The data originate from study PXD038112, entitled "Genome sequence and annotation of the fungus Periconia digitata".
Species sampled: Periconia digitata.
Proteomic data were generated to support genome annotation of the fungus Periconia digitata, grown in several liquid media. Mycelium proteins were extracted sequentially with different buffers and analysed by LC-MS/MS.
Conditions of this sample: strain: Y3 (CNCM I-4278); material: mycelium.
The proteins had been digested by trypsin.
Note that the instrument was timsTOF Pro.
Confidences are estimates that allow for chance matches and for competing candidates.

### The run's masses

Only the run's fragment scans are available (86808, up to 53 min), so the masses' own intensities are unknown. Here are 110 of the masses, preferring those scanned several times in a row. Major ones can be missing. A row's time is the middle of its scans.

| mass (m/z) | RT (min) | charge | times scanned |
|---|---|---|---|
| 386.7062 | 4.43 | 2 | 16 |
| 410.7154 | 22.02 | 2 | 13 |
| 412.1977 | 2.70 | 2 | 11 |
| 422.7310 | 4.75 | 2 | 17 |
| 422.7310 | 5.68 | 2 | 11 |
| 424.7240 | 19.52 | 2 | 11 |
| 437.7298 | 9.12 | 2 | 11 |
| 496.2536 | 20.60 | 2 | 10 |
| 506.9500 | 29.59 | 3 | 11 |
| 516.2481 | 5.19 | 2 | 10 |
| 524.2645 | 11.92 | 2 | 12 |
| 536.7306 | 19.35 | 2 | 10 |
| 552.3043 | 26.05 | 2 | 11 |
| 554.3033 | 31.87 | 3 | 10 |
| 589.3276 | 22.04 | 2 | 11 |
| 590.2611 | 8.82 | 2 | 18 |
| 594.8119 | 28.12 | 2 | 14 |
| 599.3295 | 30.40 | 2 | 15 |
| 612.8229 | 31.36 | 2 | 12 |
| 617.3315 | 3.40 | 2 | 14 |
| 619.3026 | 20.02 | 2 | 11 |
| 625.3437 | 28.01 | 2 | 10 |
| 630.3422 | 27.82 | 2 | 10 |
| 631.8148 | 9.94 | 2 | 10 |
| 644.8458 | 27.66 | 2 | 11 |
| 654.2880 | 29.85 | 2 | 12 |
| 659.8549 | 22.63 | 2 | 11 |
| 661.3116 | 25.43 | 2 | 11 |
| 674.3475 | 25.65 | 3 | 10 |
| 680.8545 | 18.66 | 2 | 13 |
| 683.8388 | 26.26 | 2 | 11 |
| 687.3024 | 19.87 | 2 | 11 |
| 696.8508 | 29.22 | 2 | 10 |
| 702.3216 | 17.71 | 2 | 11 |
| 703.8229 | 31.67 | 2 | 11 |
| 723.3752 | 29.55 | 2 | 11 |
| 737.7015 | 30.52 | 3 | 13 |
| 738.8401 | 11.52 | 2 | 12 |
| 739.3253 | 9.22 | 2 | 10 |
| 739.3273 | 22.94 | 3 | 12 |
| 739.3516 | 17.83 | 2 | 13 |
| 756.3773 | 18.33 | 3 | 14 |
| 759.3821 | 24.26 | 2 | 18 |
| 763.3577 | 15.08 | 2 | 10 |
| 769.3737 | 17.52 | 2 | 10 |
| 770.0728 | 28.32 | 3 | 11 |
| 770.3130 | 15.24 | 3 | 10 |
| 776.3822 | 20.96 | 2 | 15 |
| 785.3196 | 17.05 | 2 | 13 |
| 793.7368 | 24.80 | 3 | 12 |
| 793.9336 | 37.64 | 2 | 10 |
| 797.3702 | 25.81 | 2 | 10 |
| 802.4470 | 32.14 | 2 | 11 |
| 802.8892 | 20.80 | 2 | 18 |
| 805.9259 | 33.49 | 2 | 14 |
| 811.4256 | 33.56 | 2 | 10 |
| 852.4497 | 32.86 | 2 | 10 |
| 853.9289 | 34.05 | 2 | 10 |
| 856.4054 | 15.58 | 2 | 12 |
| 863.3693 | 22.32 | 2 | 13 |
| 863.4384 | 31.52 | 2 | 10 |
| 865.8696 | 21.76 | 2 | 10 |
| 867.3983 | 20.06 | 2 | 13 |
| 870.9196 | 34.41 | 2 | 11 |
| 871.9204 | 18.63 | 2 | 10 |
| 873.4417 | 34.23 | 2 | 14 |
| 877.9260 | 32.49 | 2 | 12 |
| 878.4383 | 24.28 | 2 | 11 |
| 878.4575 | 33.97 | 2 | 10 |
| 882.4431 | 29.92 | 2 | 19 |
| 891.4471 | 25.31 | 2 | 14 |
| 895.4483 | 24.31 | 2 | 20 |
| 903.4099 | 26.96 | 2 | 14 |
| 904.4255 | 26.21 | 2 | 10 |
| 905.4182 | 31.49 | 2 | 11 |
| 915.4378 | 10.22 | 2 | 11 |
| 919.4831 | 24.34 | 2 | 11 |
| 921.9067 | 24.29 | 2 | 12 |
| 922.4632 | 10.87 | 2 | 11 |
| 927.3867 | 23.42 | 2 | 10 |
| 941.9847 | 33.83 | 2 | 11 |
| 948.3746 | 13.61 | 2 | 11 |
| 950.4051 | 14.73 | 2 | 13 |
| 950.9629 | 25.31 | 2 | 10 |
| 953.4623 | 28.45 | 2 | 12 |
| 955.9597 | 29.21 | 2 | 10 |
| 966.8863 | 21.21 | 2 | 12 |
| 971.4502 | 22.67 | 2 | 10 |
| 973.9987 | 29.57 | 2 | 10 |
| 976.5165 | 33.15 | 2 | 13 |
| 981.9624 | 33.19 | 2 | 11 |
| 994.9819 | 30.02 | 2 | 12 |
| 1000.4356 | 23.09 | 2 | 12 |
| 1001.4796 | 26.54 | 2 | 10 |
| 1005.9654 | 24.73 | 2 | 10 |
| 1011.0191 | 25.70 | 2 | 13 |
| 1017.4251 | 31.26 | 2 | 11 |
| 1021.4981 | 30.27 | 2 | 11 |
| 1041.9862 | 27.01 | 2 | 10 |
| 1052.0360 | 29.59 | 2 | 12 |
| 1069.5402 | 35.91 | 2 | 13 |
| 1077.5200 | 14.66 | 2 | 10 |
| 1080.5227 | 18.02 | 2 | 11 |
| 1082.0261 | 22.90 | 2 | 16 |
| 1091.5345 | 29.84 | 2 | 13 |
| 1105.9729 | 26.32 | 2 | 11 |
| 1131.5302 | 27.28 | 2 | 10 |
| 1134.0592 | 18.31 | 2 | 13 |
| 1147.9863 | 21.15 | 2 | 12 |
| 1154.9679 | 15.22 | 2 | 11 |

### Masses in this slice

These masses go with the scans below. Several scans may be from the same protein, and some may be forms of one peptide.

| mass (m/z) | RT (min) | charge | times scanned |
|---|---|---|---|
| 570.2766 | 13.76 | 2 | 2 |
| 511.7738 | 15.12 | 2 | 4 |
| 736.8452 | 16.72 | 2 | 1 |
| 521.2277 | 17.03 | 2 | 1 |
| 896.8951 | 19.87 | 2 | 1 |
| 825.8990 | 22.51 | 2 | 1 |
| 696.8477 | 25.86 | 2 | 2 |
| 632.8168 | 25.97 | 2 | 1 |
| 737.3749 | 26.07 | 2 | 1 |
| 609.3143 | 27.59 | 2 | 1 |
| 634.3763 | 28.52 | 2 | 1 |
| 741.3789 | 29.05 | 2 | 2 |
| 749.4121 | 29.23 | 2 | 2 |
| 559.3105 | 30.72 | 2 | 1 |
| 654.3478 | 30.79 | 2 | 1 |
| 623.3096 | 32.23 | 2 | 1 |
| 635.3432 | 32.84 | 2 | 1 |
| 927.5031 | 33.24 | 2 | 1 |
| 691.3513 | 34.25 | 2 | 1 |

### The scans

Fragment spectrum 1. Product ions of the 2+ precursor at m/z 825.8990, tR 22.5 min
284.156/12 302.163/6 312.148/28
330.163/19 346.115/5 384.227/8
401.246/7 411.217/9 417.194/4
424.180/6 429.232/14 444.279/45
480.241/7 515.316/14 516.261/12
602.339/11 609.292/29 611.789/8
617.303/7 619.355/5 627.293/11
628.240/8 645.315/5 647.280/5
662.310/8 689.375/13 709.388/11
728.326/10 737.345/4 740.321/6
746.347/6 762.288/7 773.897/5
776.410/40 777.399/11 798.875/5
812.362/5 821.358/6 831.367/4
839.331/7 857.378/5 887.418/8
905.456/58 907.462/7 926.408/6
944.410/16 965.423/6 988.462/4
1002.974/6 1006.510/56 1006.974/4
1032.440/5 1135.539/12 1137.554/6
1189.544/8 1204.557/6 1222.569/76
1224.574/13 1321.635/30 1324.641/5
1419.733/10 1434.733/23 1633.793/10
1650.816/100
Call: ESIVSETESSSAPSLK 99%
Source protein: Ubiquitin carboxyl-terminal hydrolase 19 (PDIGIT_LOCUS10731, A0A9W4UNS2)
Interpreted peaks: 302.163 a3+ | 312.148 b3-H2O+ | 330.163 b3+ | 411.217 b4-H2O+ | 417.194 int VSET | 429.232 b4+ | 444.279 y4+ | 515.316 y5+ | 516.261 b5+ | 602.339 y6+ | 611.789 y12++ | 627.293 b6-H2O+ | 645.315 b6+ | 689.375 y7+ | 746.347 b7+ | 776.410 y8+ | 857.378 b8-H2O+ | 905.456 y9+ | 944.410 b9-H2O+ | 1006.510 y10+ | 1135.539 y11+ | 1204.557 y12-H2O+ | 1222.569 y12+ | 1321.635 y13+ | 1434.733 y14+

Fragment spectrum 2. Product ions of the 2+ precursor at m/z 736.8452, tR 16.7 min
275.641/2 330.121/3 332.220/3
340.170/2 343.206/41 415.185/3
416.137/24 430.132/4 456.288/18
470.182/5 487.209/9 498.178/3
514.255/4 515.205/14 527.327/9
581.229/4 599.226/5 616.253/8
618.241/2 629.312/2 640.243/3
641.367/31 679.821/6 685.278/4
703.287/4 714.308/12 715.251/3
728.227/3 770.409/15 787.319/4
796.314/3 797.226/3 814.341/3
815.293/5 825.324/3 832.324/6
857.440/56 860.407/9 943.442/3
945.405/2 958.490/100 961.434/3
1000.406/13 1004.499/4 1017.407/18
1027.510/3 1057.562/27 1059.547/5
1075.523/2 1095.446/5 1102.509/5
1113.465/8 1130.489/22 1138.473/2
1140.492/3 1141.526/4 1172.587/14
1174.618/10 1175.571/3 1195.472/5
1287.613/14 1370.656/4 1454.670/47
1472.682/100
Call: NADDVTSENALPAR 99%
Source protein: Tryptophan synthase (PDIGIT_LOCUS1452, A0A9W4U3N2)
Interpreted peaks: 343.206 y3+ | 416.137 b4+ | 456.288 y4+ | 487.209 a5+ | 498.178 b5-NH3+ | 515.205 b5+ | 527.327 y5+ | 599.226 b6-NH3+ | 616.253 b6+ | 641.367 y6+ | 679.821 y13++ | 685.278 b7-H2O+ | 703.287 b7+ | 770.409 y7+ | 815.293 b8-NH3+ | 832.324 b8+ | 857.440 y8+ | 958.490 y9+ | 1017.407 b10+ | 1057.562 y10+ | 1113.465 b11-NH3+ | 1130.489 b11+ | 1172.587 y11+ | 1287.613 y12+ | 1472.682 p+

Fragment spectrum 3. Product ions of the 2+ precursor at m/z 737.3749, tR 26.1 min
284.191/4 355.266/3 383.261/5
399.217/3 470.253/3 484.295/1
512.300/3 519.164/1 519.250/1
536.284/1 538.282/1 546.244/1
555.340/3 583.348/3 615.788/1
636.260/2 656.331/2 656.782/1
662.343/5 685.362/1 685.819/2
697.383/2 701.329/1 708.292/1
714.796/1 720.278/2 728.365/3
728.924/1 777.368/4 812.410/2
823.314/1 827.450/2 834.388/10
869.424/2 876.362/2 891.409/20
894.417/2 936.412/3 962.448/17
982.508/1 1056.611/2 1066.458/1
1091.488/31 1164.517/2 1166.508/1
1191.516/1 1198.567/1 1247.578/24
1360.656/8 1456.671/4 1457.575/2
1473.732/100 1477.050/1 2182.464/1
Call: LIGVEAGGDGLDTTR 99%
Source protein: Tryptophan synthase (PDIGIT_LOCUS1452, A0A9W4U3N2)
Interpreted peaks: 284.191 b3+ | 355.266 a4+ | 383.261 b4+ | 512.300 b5+ | 546.244 y11++ | 583.348 b6+ | 615.788 y13-NH3++ | 662.343 y6+ | 697.383 b8+ | 728.365 p-H2O++ | 777.368 y7+ | 812.410 b9+ | 834.388 y8+ | 869.424 b10+ | 891.409 y9+ | 962.448 y10+ | 982.508 b11+ | 1091.488 y11+ | 1247.578 y13+ | 1360.656 y14+

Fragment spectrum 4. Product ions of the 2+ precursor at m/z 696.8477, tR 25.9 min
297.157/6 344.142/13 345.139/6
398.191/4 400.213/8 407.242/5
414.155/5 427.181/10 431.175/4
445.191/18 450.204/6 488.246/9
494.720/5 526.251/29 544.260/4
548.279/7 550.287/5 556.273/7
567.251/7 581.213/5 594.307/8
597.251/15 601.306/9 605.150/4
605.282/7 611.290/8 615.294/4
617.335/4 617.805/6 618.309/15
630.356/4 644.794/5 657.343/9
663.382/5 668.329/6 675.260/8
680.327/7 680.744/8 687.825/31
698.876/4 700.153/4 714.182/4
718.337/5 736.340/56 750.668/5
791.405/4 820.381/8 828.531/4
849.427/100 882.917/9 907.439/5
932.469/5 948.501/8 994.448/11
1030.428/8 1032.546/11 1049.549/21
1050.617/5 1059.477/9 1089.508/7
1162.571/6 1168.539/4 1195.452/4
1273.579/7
Call: DDITVLGTASADSK 90%
Source protein: Aminotransferase class V domain-containing protein (PDIGIT_LOCUS3157, A0A9W4U6D4)
Interpreted peaks: 344.142 b3+ | 345.139 int ASAD | 427.181 b4-H2O+ | 445.191 b4+ | 526.251 b5-H2O+ | 544.260 b5+ | 657.343 b6+ | 718.337 y8-H2O+ | 736.340 y8+ | 849.427 y9+ | 948.501 y10+ | 1049.549 y11+

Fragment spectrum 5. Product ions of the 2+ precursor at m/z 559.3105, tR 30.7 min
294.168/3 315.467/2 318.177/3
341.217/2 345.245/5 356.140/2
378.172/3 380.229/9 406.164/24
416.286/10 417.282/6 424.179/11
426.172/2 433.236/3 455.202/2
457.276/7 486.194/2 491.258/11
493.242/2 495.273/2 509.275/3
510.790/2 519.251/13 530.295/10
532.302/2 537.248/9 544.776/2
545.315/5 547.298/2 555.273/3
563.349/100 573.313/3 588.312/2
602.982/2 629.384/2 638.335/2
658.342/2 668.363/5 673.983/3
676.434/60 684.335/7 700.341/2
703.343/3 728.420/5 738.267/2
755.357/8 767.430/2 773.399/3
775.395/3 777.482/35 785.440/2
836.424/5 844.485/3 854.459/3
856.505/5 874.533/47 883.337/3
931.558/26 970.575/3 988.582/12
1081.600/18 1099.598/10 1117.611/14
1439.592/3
Call: EGGPTIFAVVK 99%
Source protein: CobW/HypB/UreG nucleotide-binding domain-containing protein (PDIGIT_LOCUS1307, A0A9W4XKB5)
Interpreted peaks: 318.177 int FAV | 345.245 y3+ | 416.286 y4+ | 424.179 b5-H2O+ | 457.276 y9-H2O++ | 530.295 int PTIFA | 555.273 b6+ | 563.349 y5+ | 676.434 y6+ | 684.335 b7-H2O+ | 755.357 b8-H2O+ | 777.482 y7+ | 874.533 y8+ | 931.558 y9+ | 970.575 y10-H2O+ | 988.582 y10+ | 1117.611 p+

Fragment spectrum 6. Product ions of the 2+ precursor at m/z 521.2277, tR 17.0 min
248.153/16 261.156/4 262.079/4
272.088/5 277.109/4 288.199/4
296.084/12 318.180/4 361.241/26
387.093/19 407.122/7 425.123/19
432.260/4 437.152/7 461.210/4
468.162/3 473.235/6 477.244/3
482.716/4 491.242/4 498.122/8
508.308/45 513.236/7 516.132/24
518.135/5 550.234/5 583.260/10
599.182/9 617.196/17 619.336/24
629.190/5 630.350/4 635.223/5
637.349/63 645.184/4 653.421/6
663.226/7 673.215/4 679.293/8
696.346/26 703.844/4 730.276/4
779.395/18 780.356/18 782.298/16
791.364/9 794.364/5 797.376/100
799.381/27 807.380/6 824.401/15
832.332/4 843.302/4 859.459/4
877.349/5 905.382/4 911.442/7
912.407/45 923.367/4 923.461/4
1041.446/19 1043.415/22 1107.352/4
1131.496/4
Call: EDC[Carbamidomethyl]EFLTK 99%
Source protein: CobW/HypB/UreG nucleotide-binding domain-containing protein (PDIGIT_LOCUS1307, A0A9W4XKB5)
Interpreted peaks: 261.156 int FL | 361.241 y3+ | 387.093 b3-H2O+ | 491.242 int EFLT | 508.308 y4+ | 516.132 b4-H2O+ | 619.336 y5-H2O+ | 637.349 y5+ | 780.356 y6-NH3+ | 797.376 y6+ | 912.407 y7+ | 1041.446 p+

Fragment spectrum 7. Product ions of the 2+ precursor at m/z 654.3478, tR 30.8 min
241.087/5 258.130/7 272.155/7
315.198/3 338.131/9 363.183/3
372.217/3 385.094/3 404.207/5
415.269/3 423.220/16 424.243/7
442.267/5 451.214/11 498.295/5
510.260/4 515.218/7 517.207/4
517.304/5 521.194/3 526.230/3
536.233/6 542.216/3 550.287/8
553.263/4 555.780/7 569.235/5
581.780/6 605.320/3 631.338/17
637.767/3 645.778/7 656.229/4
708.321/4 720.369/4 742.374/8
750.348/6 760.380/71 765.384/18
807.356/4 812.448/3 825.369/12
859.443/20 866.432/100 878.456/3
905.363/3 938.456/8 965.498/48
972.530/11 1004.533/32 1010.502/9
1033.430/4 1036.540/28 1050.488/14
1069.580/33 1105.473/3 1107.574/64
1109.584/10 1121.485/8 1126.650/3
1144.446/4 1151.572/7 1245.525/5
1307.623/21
Call: SIAAVTNDIFTR 90%
Source protein: CobW/HypB/UreG nucleotide-binding domain-containing protein (PDIGIT_LOCUS1307, A0A9W4XKB5)
Interpreted peaks: 272.155 b3+ | 442.267 b5+ | 510.260 y9-NH3++ | 765.384 y6+ | 866.432 y7+ | 965.498 y8+ | 1036.540 y9+ | 1107.574 y10+

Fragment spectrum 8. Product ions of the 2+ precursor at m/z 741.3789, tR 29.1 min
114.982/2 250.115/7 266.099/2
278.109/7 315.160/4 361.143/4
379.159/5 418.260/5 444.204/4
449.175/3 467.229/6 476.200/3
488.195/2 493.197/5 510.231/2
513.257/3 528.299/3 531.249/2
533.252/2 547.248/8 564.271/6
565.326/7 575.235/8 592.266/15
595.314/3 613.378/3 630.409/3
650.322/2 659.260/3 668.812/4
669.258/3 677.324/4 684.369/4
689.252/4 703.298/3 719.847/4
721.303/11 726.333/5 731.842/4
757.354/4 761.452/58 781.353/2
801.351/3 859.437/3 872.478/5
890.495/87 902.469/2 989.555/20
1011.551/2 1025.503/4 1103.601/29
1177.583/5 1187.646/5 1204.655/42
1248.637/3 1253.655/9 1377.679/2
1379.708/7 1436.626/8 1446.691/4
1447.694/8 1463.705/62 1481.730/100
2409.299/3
Call: NYTNVEPVFIASK 99%
Source protein: EthD domain-containing protein (PDIGIT_LOCUS4768, A0A9W4UB69)
Interpreted peaks: 250.115 a2+ | 278.109 b2+ | 361.143 b3-H2O+ | 379.159 b3+ | 418.260 y4+ | 444.204 int TNVE | 493.197 b4+ | 564.271 a5+ | 565.326 y5+ | 575.235 b5-NH3+ | 592.266 b5+ | 684.369 y12++ | 703.298 b6-H2O+ | 721.303 b6+ | 761.452 y7+ | 801.351 b7-NH3+ | 872.478 y8-H2O+ | 890.495 y8+ | 989.555 y9+ | 1103.601 y10+ | 1177.583 b10+ | 1187.646 y11-NH3+ | 1204.655 y11+ | 1248.637 b11+

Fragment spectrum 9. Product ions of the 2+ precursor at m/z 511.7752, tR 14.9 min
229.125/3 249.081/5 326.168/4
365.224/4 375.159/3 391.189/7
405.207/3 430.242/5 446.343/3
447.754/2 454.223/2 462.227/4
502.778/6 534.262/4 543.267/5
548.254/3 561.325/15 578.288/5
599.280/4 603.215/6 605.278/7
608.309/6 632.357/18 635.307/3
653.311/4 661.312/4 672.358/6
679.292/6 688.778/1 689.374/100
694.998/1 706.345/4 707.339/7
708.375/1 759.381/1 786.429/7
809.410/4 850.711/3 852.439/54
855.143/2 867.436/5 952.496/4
Call: AVYGAIETAK 85%
Source protein: Tryptophan synthase (PDIGIT_LOCUS1452, A0A9W4U3N2)
Interpreted peaks: 391.189 b4+ | 405.207 int YGAI | 462.227 b5+ | 502.778 p-H2O++ | 561.325 y5+ | 632.357 y6+ | 672.358 y7-NH3+ | 689.374 y7+ | 852.439 y8+

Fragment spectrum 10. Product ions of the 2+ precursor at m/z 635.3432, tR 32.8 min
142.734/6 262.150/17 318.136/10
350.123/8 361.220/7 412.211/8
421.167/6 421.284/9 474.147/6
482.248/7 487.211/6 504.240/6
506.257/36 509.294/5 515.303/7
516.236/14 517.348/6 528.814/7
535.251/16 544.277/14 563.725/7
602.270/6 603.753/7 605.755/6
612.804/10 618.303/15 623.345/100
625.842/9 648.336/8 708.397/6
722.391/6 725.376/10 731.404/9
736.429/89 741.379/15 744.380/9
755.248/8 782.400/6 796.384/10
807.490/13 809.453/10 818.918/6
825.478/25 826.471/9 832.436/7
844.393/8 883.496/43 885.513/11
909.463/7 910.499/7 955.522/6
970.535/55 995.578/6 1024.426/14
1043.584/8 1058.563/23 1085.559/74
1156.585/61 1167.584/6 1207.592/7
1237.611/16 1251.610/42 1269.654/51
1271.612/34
Call: IADSFIYVVSR 99%
Source protein: Tryptophan synthase (PDIGIT_LOCUS1452, A0A9W4U3N2)
Interpreted peaks: 262.150 y2+ | 361.220 y3+ | 421.167 int ADSF | 516.236 b5-H2O+ | 623.345 y5+ | 736.429 y6+ | 883.496 y7+ | 909.463 b8+ | 970.535 y8+ | 1085.559 y9+ | 1156.585 y10+

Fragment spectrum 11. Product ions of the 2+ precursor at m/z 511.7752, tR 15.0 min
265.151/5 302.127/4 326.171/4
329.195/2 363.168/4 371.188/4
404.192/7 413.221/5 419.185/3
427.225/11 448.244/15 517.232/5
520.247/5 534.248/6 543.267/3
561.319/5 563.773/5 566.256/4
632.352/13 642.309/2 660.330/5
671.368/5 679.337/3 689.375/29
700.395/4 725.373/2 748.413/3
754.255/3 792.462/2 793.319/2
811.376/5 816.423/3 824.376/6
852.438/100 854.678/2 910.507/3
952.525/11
Same precursor as scan 9 and at about the same time. Shared peaks include scan 9's y5+, y6+, y7+ and y8+.
Call: AVYGAIETAK 99%
Source protein: Tryptophan synthase (PDIGIT_LOCUS1452, A0A9W4U3N2)
Interpreted peaks: 371.188 int GAIE | 561.319 y5+ | 632.352 y6+ | 671.368 y7-H2O+ | 689.375 y7+ | 852.438 y8+

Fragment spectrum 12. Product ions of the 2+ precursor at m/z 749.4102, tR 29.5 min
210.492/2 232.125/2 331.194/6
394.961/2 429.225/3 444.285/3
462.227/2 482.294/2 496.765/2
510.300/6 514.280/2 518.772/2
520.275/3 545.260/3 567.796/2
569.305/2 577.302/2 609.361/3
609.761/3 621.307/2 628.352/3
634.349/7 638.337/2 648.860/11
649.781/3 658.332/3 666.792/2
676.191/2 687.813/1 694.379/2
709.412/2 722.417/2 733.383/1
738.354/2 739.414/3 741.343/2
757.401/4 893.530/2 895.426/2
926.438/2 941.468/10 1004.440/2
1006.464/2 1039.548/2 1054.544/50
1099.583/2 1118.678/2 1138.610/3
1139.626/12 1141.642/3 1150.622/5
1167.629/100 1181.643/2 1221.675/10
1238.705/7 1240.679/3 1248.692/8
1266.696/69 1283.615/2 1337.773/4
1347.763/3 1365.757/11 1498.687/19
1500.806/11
Call: KGGPGITQSDLLVVN 99%
Source protein: CobW/HypB/UreG nucleotide-binding domain-containing protein (PDIGIT_LOCUS1307, A0A9W4XKB5)
Interpreted peaks: 232.125 y2+ | 331.194 y3+ | 444.285 y4+ | 462.227 b10-H2O++ | 510.300 b6+ | 518.772 b11-H2O++ | 739.414 b8+ | 941.468 b10+ | 1054.544 b11+ | 1150.622 b12-NH3+ | 1167.629 b12+ | 1238.705 a13+ | 1248.692 b13-H2O+ | 1266.696 b13+ | 1337.773 a14+ | 1347.763 b14-H2O+ | 1365.757 b14+

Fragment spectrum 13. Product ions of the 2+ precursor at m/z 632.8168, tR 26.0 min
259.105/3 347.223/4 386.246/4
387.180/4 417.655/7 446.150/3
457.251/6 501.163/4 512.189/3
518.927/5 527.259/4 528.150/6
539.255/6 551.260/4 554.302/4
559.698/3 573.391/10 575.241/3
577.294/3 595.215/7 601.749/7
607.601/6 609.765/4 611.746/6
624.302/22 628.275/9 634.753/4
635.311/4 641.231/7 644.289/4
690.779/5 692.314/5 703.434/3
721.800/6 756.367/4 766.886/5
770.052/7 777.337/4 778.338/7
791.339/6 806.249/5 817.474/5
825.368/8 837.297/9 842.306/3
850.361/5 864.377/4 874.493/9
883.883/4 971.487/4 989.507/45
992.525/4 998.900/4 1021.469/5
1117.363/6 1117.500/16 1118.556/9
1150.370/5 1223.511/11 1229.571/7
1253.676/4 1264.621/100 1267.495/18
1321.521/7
Call: FQDGDEIILSK 80%
Source protein: Aminotransferase class V domain-containing protein (PDIGIT_LOCUS3157, A0A9W4U6D4), if the peptide is right
Interpreted peaks: 259.105 b2-NH3+ | 347.223 y3+ | 573.391 y5+ | 624.302 p-NH3++ | 817.474 y7+ | 874.493 y8+ | 971.487 y9-H2O+ | 989.507 y9+ | 1118.556 b10+

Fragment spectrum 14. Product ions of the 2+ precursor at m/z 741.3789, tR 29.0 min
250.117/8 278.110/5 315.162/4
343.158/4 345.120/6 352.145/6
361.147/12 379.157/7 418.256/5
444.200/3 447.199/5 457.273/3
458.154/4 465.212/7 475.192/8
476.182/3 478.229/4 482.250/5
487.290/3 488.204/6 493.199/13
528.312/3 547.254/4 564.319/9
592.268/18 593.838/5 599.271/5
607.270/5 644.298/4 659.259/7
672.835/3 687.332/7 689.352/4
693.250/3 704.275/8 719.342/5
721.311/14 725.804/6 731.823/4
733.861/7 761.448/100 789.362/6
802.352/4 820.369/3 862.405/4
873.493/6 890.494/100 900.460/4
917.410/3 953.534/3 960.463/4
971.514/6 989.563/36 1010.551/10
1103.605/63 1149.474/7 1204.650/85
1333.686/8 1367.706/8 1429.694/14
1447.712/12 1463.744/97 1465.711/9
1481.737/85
Same precursor as scan 8 and at about the same time. Recurring here: scan 8's b5+, b6+, y4+, y7+, y8+, y9+, y10+ and y11+.
Call: NYTNVEPVFIASK 99%
Source protein: EthD domain-containing protein (PDIGIT_LOCUS4768, A0A9W4UB69)
Interpreted peaks: 250.117 a2+ | 278.110 b2+ | 315.162 int TNV | 343.158 int NVE | 361.147 b3-H2O+ | 379.157 b3+ | 418.256 y4+ | 475.192 b4-H2O+ | 476.182 b4-NH3+ | 478.229 int YTNV | 493.199 b4+ | 528.312 int PVFIA | 592.268 b5+ | 704.275 b6-NH3+ | 721.311 b6+ | 761.448 y7+ | 890.494 y8+ | 989.563 y9+ | 1103.605 y10+ | 1204.650 y11+ | 1367.706 y12+

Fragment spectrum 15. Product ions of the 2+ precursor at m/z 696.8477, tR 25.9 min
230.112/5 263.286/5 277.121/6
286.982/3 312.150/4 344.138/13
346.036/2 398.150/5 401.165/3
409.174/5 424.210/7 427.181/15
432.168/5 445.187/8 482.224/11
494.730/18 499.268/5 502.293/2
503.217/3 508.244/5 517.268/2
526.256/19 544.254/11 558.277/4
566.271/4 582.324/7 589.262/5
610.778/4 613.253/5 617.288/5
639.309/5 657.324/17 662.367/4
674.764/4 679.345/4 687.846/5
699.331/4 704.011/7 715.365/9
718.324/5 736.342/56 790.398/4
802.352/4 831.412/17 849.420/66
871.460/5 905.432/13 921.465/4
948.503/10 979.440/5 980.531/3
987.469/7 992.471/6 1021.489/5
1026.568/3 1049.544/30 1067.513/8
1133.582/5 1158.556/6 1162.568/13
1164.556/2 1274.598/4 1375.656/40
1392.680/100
The same precursor as scan 4 and at about the same time. Shared peaks include that scan's b3+, b4+, b5+, y8+, y9+, y10+ and y11+.
Call: DDITVLGTASADSK 90%
Source protein: Aminotransferase class V domain-containing protein (PDIGIT_LOCUS3157, A0A9W4U6D4)
Interpreted peaks: 230.112 int GTA | 344.138 b3+ | 427.181 b4-H2O+ | 445.187 b4+ | 526.256 b5-H2O+ | 544.254 b5+ | 687.846 p-H2O++ | 718.324 y8-H2O+ | 736.342 y8+ | 831.412 y9-H2O+ | 849.420 y9+ | 948.503 y10+ | 1049.544 y11+ | 1392.680 p+

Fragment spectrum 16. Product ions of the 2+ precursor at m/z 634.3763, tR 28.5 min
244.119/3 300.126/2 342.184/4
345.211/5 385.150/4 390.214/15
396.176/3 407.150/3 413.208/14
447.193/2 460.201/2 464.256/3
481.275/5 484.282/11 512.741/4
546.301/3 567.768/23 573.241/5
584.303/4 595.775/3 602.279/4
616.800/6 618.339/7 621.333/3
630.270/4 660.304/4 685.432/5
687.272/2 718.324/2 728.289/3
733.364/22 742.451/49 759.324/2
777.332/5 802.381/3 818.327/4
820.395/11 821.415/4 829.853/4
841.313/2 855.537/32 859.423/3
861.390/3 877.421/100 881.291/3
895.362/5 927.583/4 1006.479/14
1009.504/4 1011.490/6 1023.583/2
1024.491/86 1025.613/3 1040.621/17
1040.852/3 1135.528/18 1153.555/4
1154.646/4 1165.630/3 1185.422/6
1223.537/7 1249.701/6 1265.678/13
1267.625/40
Call: INNALGQVLVAR 99%
Source protein: Tryptophan synthase (PDIGIT_LOCUS1452, A0A9W4U3N2)
Interpreted peaks: 342.184 b3+ | 413.208 b4+ | 685.432 y6+ | 742.451 y7+ | 855.537 y8+ | 1023.583 y10-NH3+ | 1040.621 y10+ | 1154.646 y11+

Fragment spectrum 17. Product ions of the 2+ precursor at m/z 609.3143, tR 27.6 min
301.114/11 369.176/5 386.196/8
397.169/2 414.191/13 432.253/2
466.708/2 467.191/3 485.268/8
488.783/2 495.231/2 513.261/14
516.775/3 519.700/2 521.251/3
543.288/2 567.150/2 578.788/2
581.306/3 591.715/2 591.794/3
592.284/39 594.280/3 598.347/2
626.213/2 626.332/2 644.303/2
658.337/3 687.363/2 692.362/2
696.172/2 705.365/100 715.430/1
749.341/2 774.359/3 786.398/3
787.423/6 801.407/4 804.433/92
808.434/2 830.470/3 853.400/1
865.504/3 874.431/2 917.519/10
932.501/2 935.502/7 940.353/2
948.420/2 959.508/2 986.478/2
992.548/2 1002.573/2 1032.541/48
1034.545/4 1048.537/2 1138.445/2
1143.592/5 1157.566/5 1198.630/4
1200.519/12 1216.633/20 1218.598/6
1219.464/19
Call: GQDIVIC[Carbamidomethyl]LSGR 99%
Source protein: Tryptophan synthase (PDIGIT_LOCUS1452, A0A9W4U3N2)
Interpreted peaks: 301.114 b3+ | 397.169 b4-NH3+ | 414.191 b4+ | 432.253 y4+ | 485.268 a5+ | 513.261 b5+ | 516.775 y9++ | 592.284 y5+ | 687.363 y6-H2O+ | 705.365 y6+ | 804.433 y7+ | 917.519 y8+ | 986.478 b9+ | 1032.541 y9+ | 1143.592 y10-NH3+

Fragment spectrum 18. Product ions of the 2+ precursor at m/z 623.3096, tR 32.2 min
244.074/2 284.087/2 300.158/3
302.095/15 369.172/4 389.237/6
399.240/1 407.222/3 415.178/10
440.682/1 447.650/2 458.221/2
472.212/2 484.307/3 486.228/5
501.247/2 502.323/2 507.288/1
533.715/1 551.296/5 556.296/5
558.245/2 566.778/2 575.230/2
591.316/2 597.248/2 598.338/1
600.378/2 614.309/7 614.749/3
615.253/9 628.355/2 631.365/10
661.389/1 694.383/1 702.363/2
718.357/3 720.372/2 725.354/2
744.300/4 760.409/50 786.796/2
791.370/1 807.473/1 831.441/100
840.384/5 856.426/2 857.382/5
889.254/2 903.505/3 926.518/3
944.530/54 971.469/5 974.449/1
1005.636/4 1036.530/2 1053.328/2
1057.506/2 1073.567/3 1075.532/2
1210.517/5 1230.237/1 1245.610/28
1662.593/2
Call: DGELAEELLEK 99%
Source protein: tRNA (adenine(58)-N(1))-methyltransferase catalytic subunit TRM61 (PDIGIT_LOCUS8965, A0A9W4UIZ7)
Interpreted peaks: 284.087 b3-H2O+ | 302.095 b3+ | 389.237 y3+ | 407.222 y7-H2O++ | 415.178 b4+ | 458.221 a5+ | 484.307 y4-H2O+ | 486.228 b5+ | 502.323 y4+ | 597.248 b6-H2O+ | 614.309 p-H2O++ | 615.253 b6+ | 631.365 y5+ | 744.300 b7+ | 760.409 y6+ | 831.441 y7+ | 857.382 b8+ | 926.518 y8-H2O+ | 944.530 y8+ | 1073.567 y9+ | 1245.610 p+

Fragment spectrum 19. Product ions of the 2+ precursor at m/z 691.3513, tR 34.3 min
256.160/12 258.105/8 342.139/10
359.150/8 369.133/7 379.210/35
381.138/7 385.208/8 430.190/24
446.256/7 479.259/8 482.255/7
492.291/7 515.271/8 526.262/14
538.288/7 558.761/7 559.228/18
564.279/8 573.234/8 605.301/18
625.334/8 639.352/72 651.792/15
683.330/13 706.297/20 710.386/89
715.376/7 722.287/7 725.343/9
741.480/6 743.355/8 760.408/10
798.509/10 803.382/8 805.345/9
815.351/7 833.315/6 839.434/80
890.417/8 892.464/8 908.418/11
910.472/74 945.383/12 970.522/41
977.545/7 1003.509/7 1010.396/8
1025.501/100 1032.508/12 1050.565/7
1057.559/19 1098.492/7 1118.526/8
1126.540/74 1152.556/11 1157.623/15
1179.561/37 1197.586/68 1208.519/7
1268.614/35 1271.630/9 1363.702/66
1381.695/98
Call: IAATDAEAFIGFR 99%
Source protein: Tryptophan synthase (PDIGIT_LOCUS1452, A0A9W4U3N2)
Interpreted peaks: 256.160 b3+ | 379.210 y3+ | 492.291 y4+ | 639.352 y5+ | 710.386 y6+ | 725.343 b8-H2O+ | 743.355 b8+ | 839.434 y7+ | 890.417 b9+ | 892.464 y8-H2O+ | 910.472 y8+ | 1003.509 b10+ | 1025.501 y9+ | 1126.540 y10+ | 1179.561 y11-H2O+ | 1197.586 y11+ | 1268.614 y12+ | 1381.695 p+

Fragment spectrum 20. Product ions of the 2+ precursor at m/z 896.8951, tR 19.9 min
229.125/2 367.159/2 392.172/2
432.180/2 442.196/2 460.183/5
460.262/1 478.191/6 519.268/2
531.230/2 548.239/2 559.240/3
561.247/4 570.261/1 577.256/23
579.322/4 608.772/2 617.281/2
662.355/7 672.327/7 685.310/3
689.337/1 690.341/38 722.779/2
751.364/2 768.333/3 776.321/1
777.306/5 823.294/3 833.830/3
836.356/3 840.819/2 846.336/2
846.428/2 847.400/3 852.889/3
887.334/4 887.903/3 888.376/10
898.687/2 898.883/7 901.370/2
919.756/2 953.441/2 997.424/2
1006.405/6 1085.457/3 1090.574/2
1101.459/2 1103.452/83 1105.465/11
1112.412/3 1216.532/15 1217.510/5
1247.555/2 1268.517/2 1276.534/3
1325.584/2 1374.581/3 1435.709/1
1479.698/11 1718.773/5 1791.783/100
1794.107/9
Call: EGQYVLPNDETEQDR 90%
Source protein: Methyltransferase (PDIGIT_LOCUS8645, A0A9W4UIN3)
Interpreted peaks: 460.183 b4-H2O+ | 478.191 b4+ | 559.240 b5-H2O+ | 577.256 b5+ | 608.772 y10++ | 672.327 b6-H2O+ | 690.341 b6+ | 887.903 p-H2O++ | 888.376 p-NH3++ | 1006.405 y8+ | 1085.457 y9-H2O+ | 1103.452 y9+ | 1216.532 y10+

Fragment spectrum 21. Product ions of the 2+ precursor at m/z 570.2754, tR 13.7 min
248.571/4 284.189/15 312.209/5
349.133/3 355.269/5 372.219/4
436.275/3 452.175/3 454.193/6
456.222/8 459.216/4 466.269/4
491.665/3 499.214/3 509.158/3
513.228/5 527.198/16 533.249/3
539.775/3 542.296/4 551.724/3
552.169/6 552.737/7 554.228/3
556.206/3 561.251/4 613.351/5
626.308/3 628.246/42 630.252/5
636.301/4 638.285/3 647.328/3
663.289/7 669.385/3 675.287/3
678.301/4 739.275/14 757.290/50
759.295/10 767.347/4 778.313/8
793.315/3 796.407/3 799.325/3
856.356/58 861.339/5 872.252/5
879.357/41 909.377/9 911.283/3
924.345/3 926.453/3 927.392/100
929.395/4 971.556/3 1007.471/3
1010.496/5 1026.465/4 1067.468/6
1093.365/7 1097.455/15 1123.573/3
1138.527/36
Call: IVAVETGGC[Carbamidomethyl]PH 99%
Source protein: CobW/HypB/UreG nucleotide-binding domain-containing protein (PDIGIT_LOCUS1307, A0A9W4XKB5)
Interpreted peaks: 527.198 y5+ | 613.351 b6+ | 628.246 y6+ | 739.275 y7-H2O+ | 757.290 y7+ | 856.356 y8+ | 909.377 y9-H2O+ | 927.392 y9+ | 1026.465 y10+

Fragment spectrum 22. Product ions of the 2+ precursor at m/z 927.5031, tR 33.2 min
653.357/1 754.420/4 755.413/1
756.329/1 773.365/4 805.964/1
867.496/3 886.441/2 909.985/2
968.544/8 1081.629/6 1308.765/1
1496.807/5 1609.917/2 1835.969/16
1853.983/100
Call: EDISTNLLTLTQLHQK 90%
Source protein: CobW/HypB/UreG nucleotide-binding domain-containing protein (PDIGIT_LOCUS1307, A0A9W4XKB5)
Interpreted peaks: 653.357 y5+ | 754.420 y6+ | 756.329 b7-NH3+ | 773.365 b7+ | 867.496 y7+ | 886.441 b8+ | 968.544 y8+ | 1081.629 y9+ | 1308.765 y11+ | 1496.807 y13+ | 1609.917 y14+ | 1853.983 p+

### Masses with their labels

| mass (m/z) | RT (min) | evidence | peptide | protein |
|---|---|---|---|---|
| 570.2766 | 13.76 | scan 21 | IVAVETGGC[Carbamidomethyl]PH | CobW/HypB/UreG nucleotide-binding domain-containing protein (A0A9W4XKB5) |
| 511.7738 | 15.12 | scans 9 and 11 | AVYGAIETAK | Tryptophan synthase (A0A9W4U3N2) |
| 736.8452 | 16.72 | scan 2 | NADDVTSENALPAR | Tryptophan synthase (A0A9W4U3N2) |
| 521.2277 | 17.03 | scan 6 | EDC[Carbamidomethyl]EFLTK | CobW/HypB/UreG nucleotide-binding domain-containing protein (A0A9W4XKB5) |
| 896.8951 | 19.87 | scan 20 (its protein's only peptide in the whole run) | EGQYVLPNDETEQDR | Methyltransferase (A0A9W4UIN3) (rests on one peptide) |
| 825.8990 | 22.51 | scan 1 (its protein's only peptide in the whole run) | ESIVSETESSSAPSLK | Ubiquitin carboxyl-terminal hydrolase 19 (A0A9W4UNS2) (rests on one peptide) |
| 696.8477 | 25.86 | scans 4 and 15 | DDITVLGTASADSK | Aminotransferase class V domain-containing protein (A0A9W4U6D4) |
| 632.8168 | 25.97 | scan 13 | FQDGDEIILSK (uncertain) | Aminotransferase class V domain-containing protein (A0A9W4U6D4), if the peptide is right |
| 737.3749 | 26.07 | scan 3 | LIGVEAGGDGLDTTR | Tryptophan synthase (A0A9W4U3N2) |
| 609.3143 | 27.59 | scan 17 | GQDIVIC[Carbamidomethyl]LSGR | Tryptophan synthase (A0A9W4U3N2) |
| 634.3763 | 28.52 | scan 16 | INNALGQVLVAR | Tryptophan synthase (A0A9W4U3N2) |
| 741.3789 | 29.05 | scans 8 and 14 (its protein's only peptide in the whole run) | NYTNVEPVFIASK | EthD domain-containing protein (A0A9W4UB69) (rests on one peptide) |
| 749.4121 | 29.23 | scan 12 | KGGPGITQSDLLVVN | CobW/HypB/UreG nucleotide-binding domain-containing protein (A0A9W4XKB5) |
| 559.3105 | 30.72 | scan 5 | EGGPTIFAVVK | CobW/HypB/UreG nucleotide-binding domain-containing protein (A0A9W4XKB5) |
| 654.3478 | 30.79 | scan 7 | SIAAVTNDIFTR | CobW/HypB/UreG nucleotide-binding domain-containing protein (A0A9W4XKB5) |
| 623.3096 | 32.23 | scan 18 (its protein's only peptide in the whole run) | DGELAEELLEK | tRNA (adenine(58)-N(1))-methyltransferase catalytic subunit TRM61 (A0A9W4UIZ7) (rests on one peptide) |
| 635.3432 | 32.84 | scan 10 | IADSFIYVVSR | Tryptophan synthase (A0A9W4U3N2) |
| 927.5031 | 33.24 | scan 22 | EDISTNLLTLTQLHQK | CobW/HypB/UreG nucleotide-binding domain-containing protein (A0A9W4XKB5) |
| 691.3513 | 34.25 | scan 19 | IAATDAEAFIGFR | Tryptophan synthase (A0A9W4U3N2) |

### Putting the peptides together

- Scans 2, 3, 9, 10, 11, 16, 17 and 19: 7 peptides of Tryptophan synthase (PDIGIT_LOCUS1452, A0A9W4U3N2). These scans cover residues 169-179, 314-327, 407-418, 571-585, 644-656, 673-682 and 687-697 of its 722 residues.
- Scans 5, 6, 7, 12, 21 and 22: 6 peptides of CobW/HypB/UreG nucleotide-binding domain-containing protein (PDIGIT_LOCUS1307, A0A9W4XKB5). These scans cover residues 137-156, 165-175, 180-195, 237-251 and 275-285 of its 320 residues.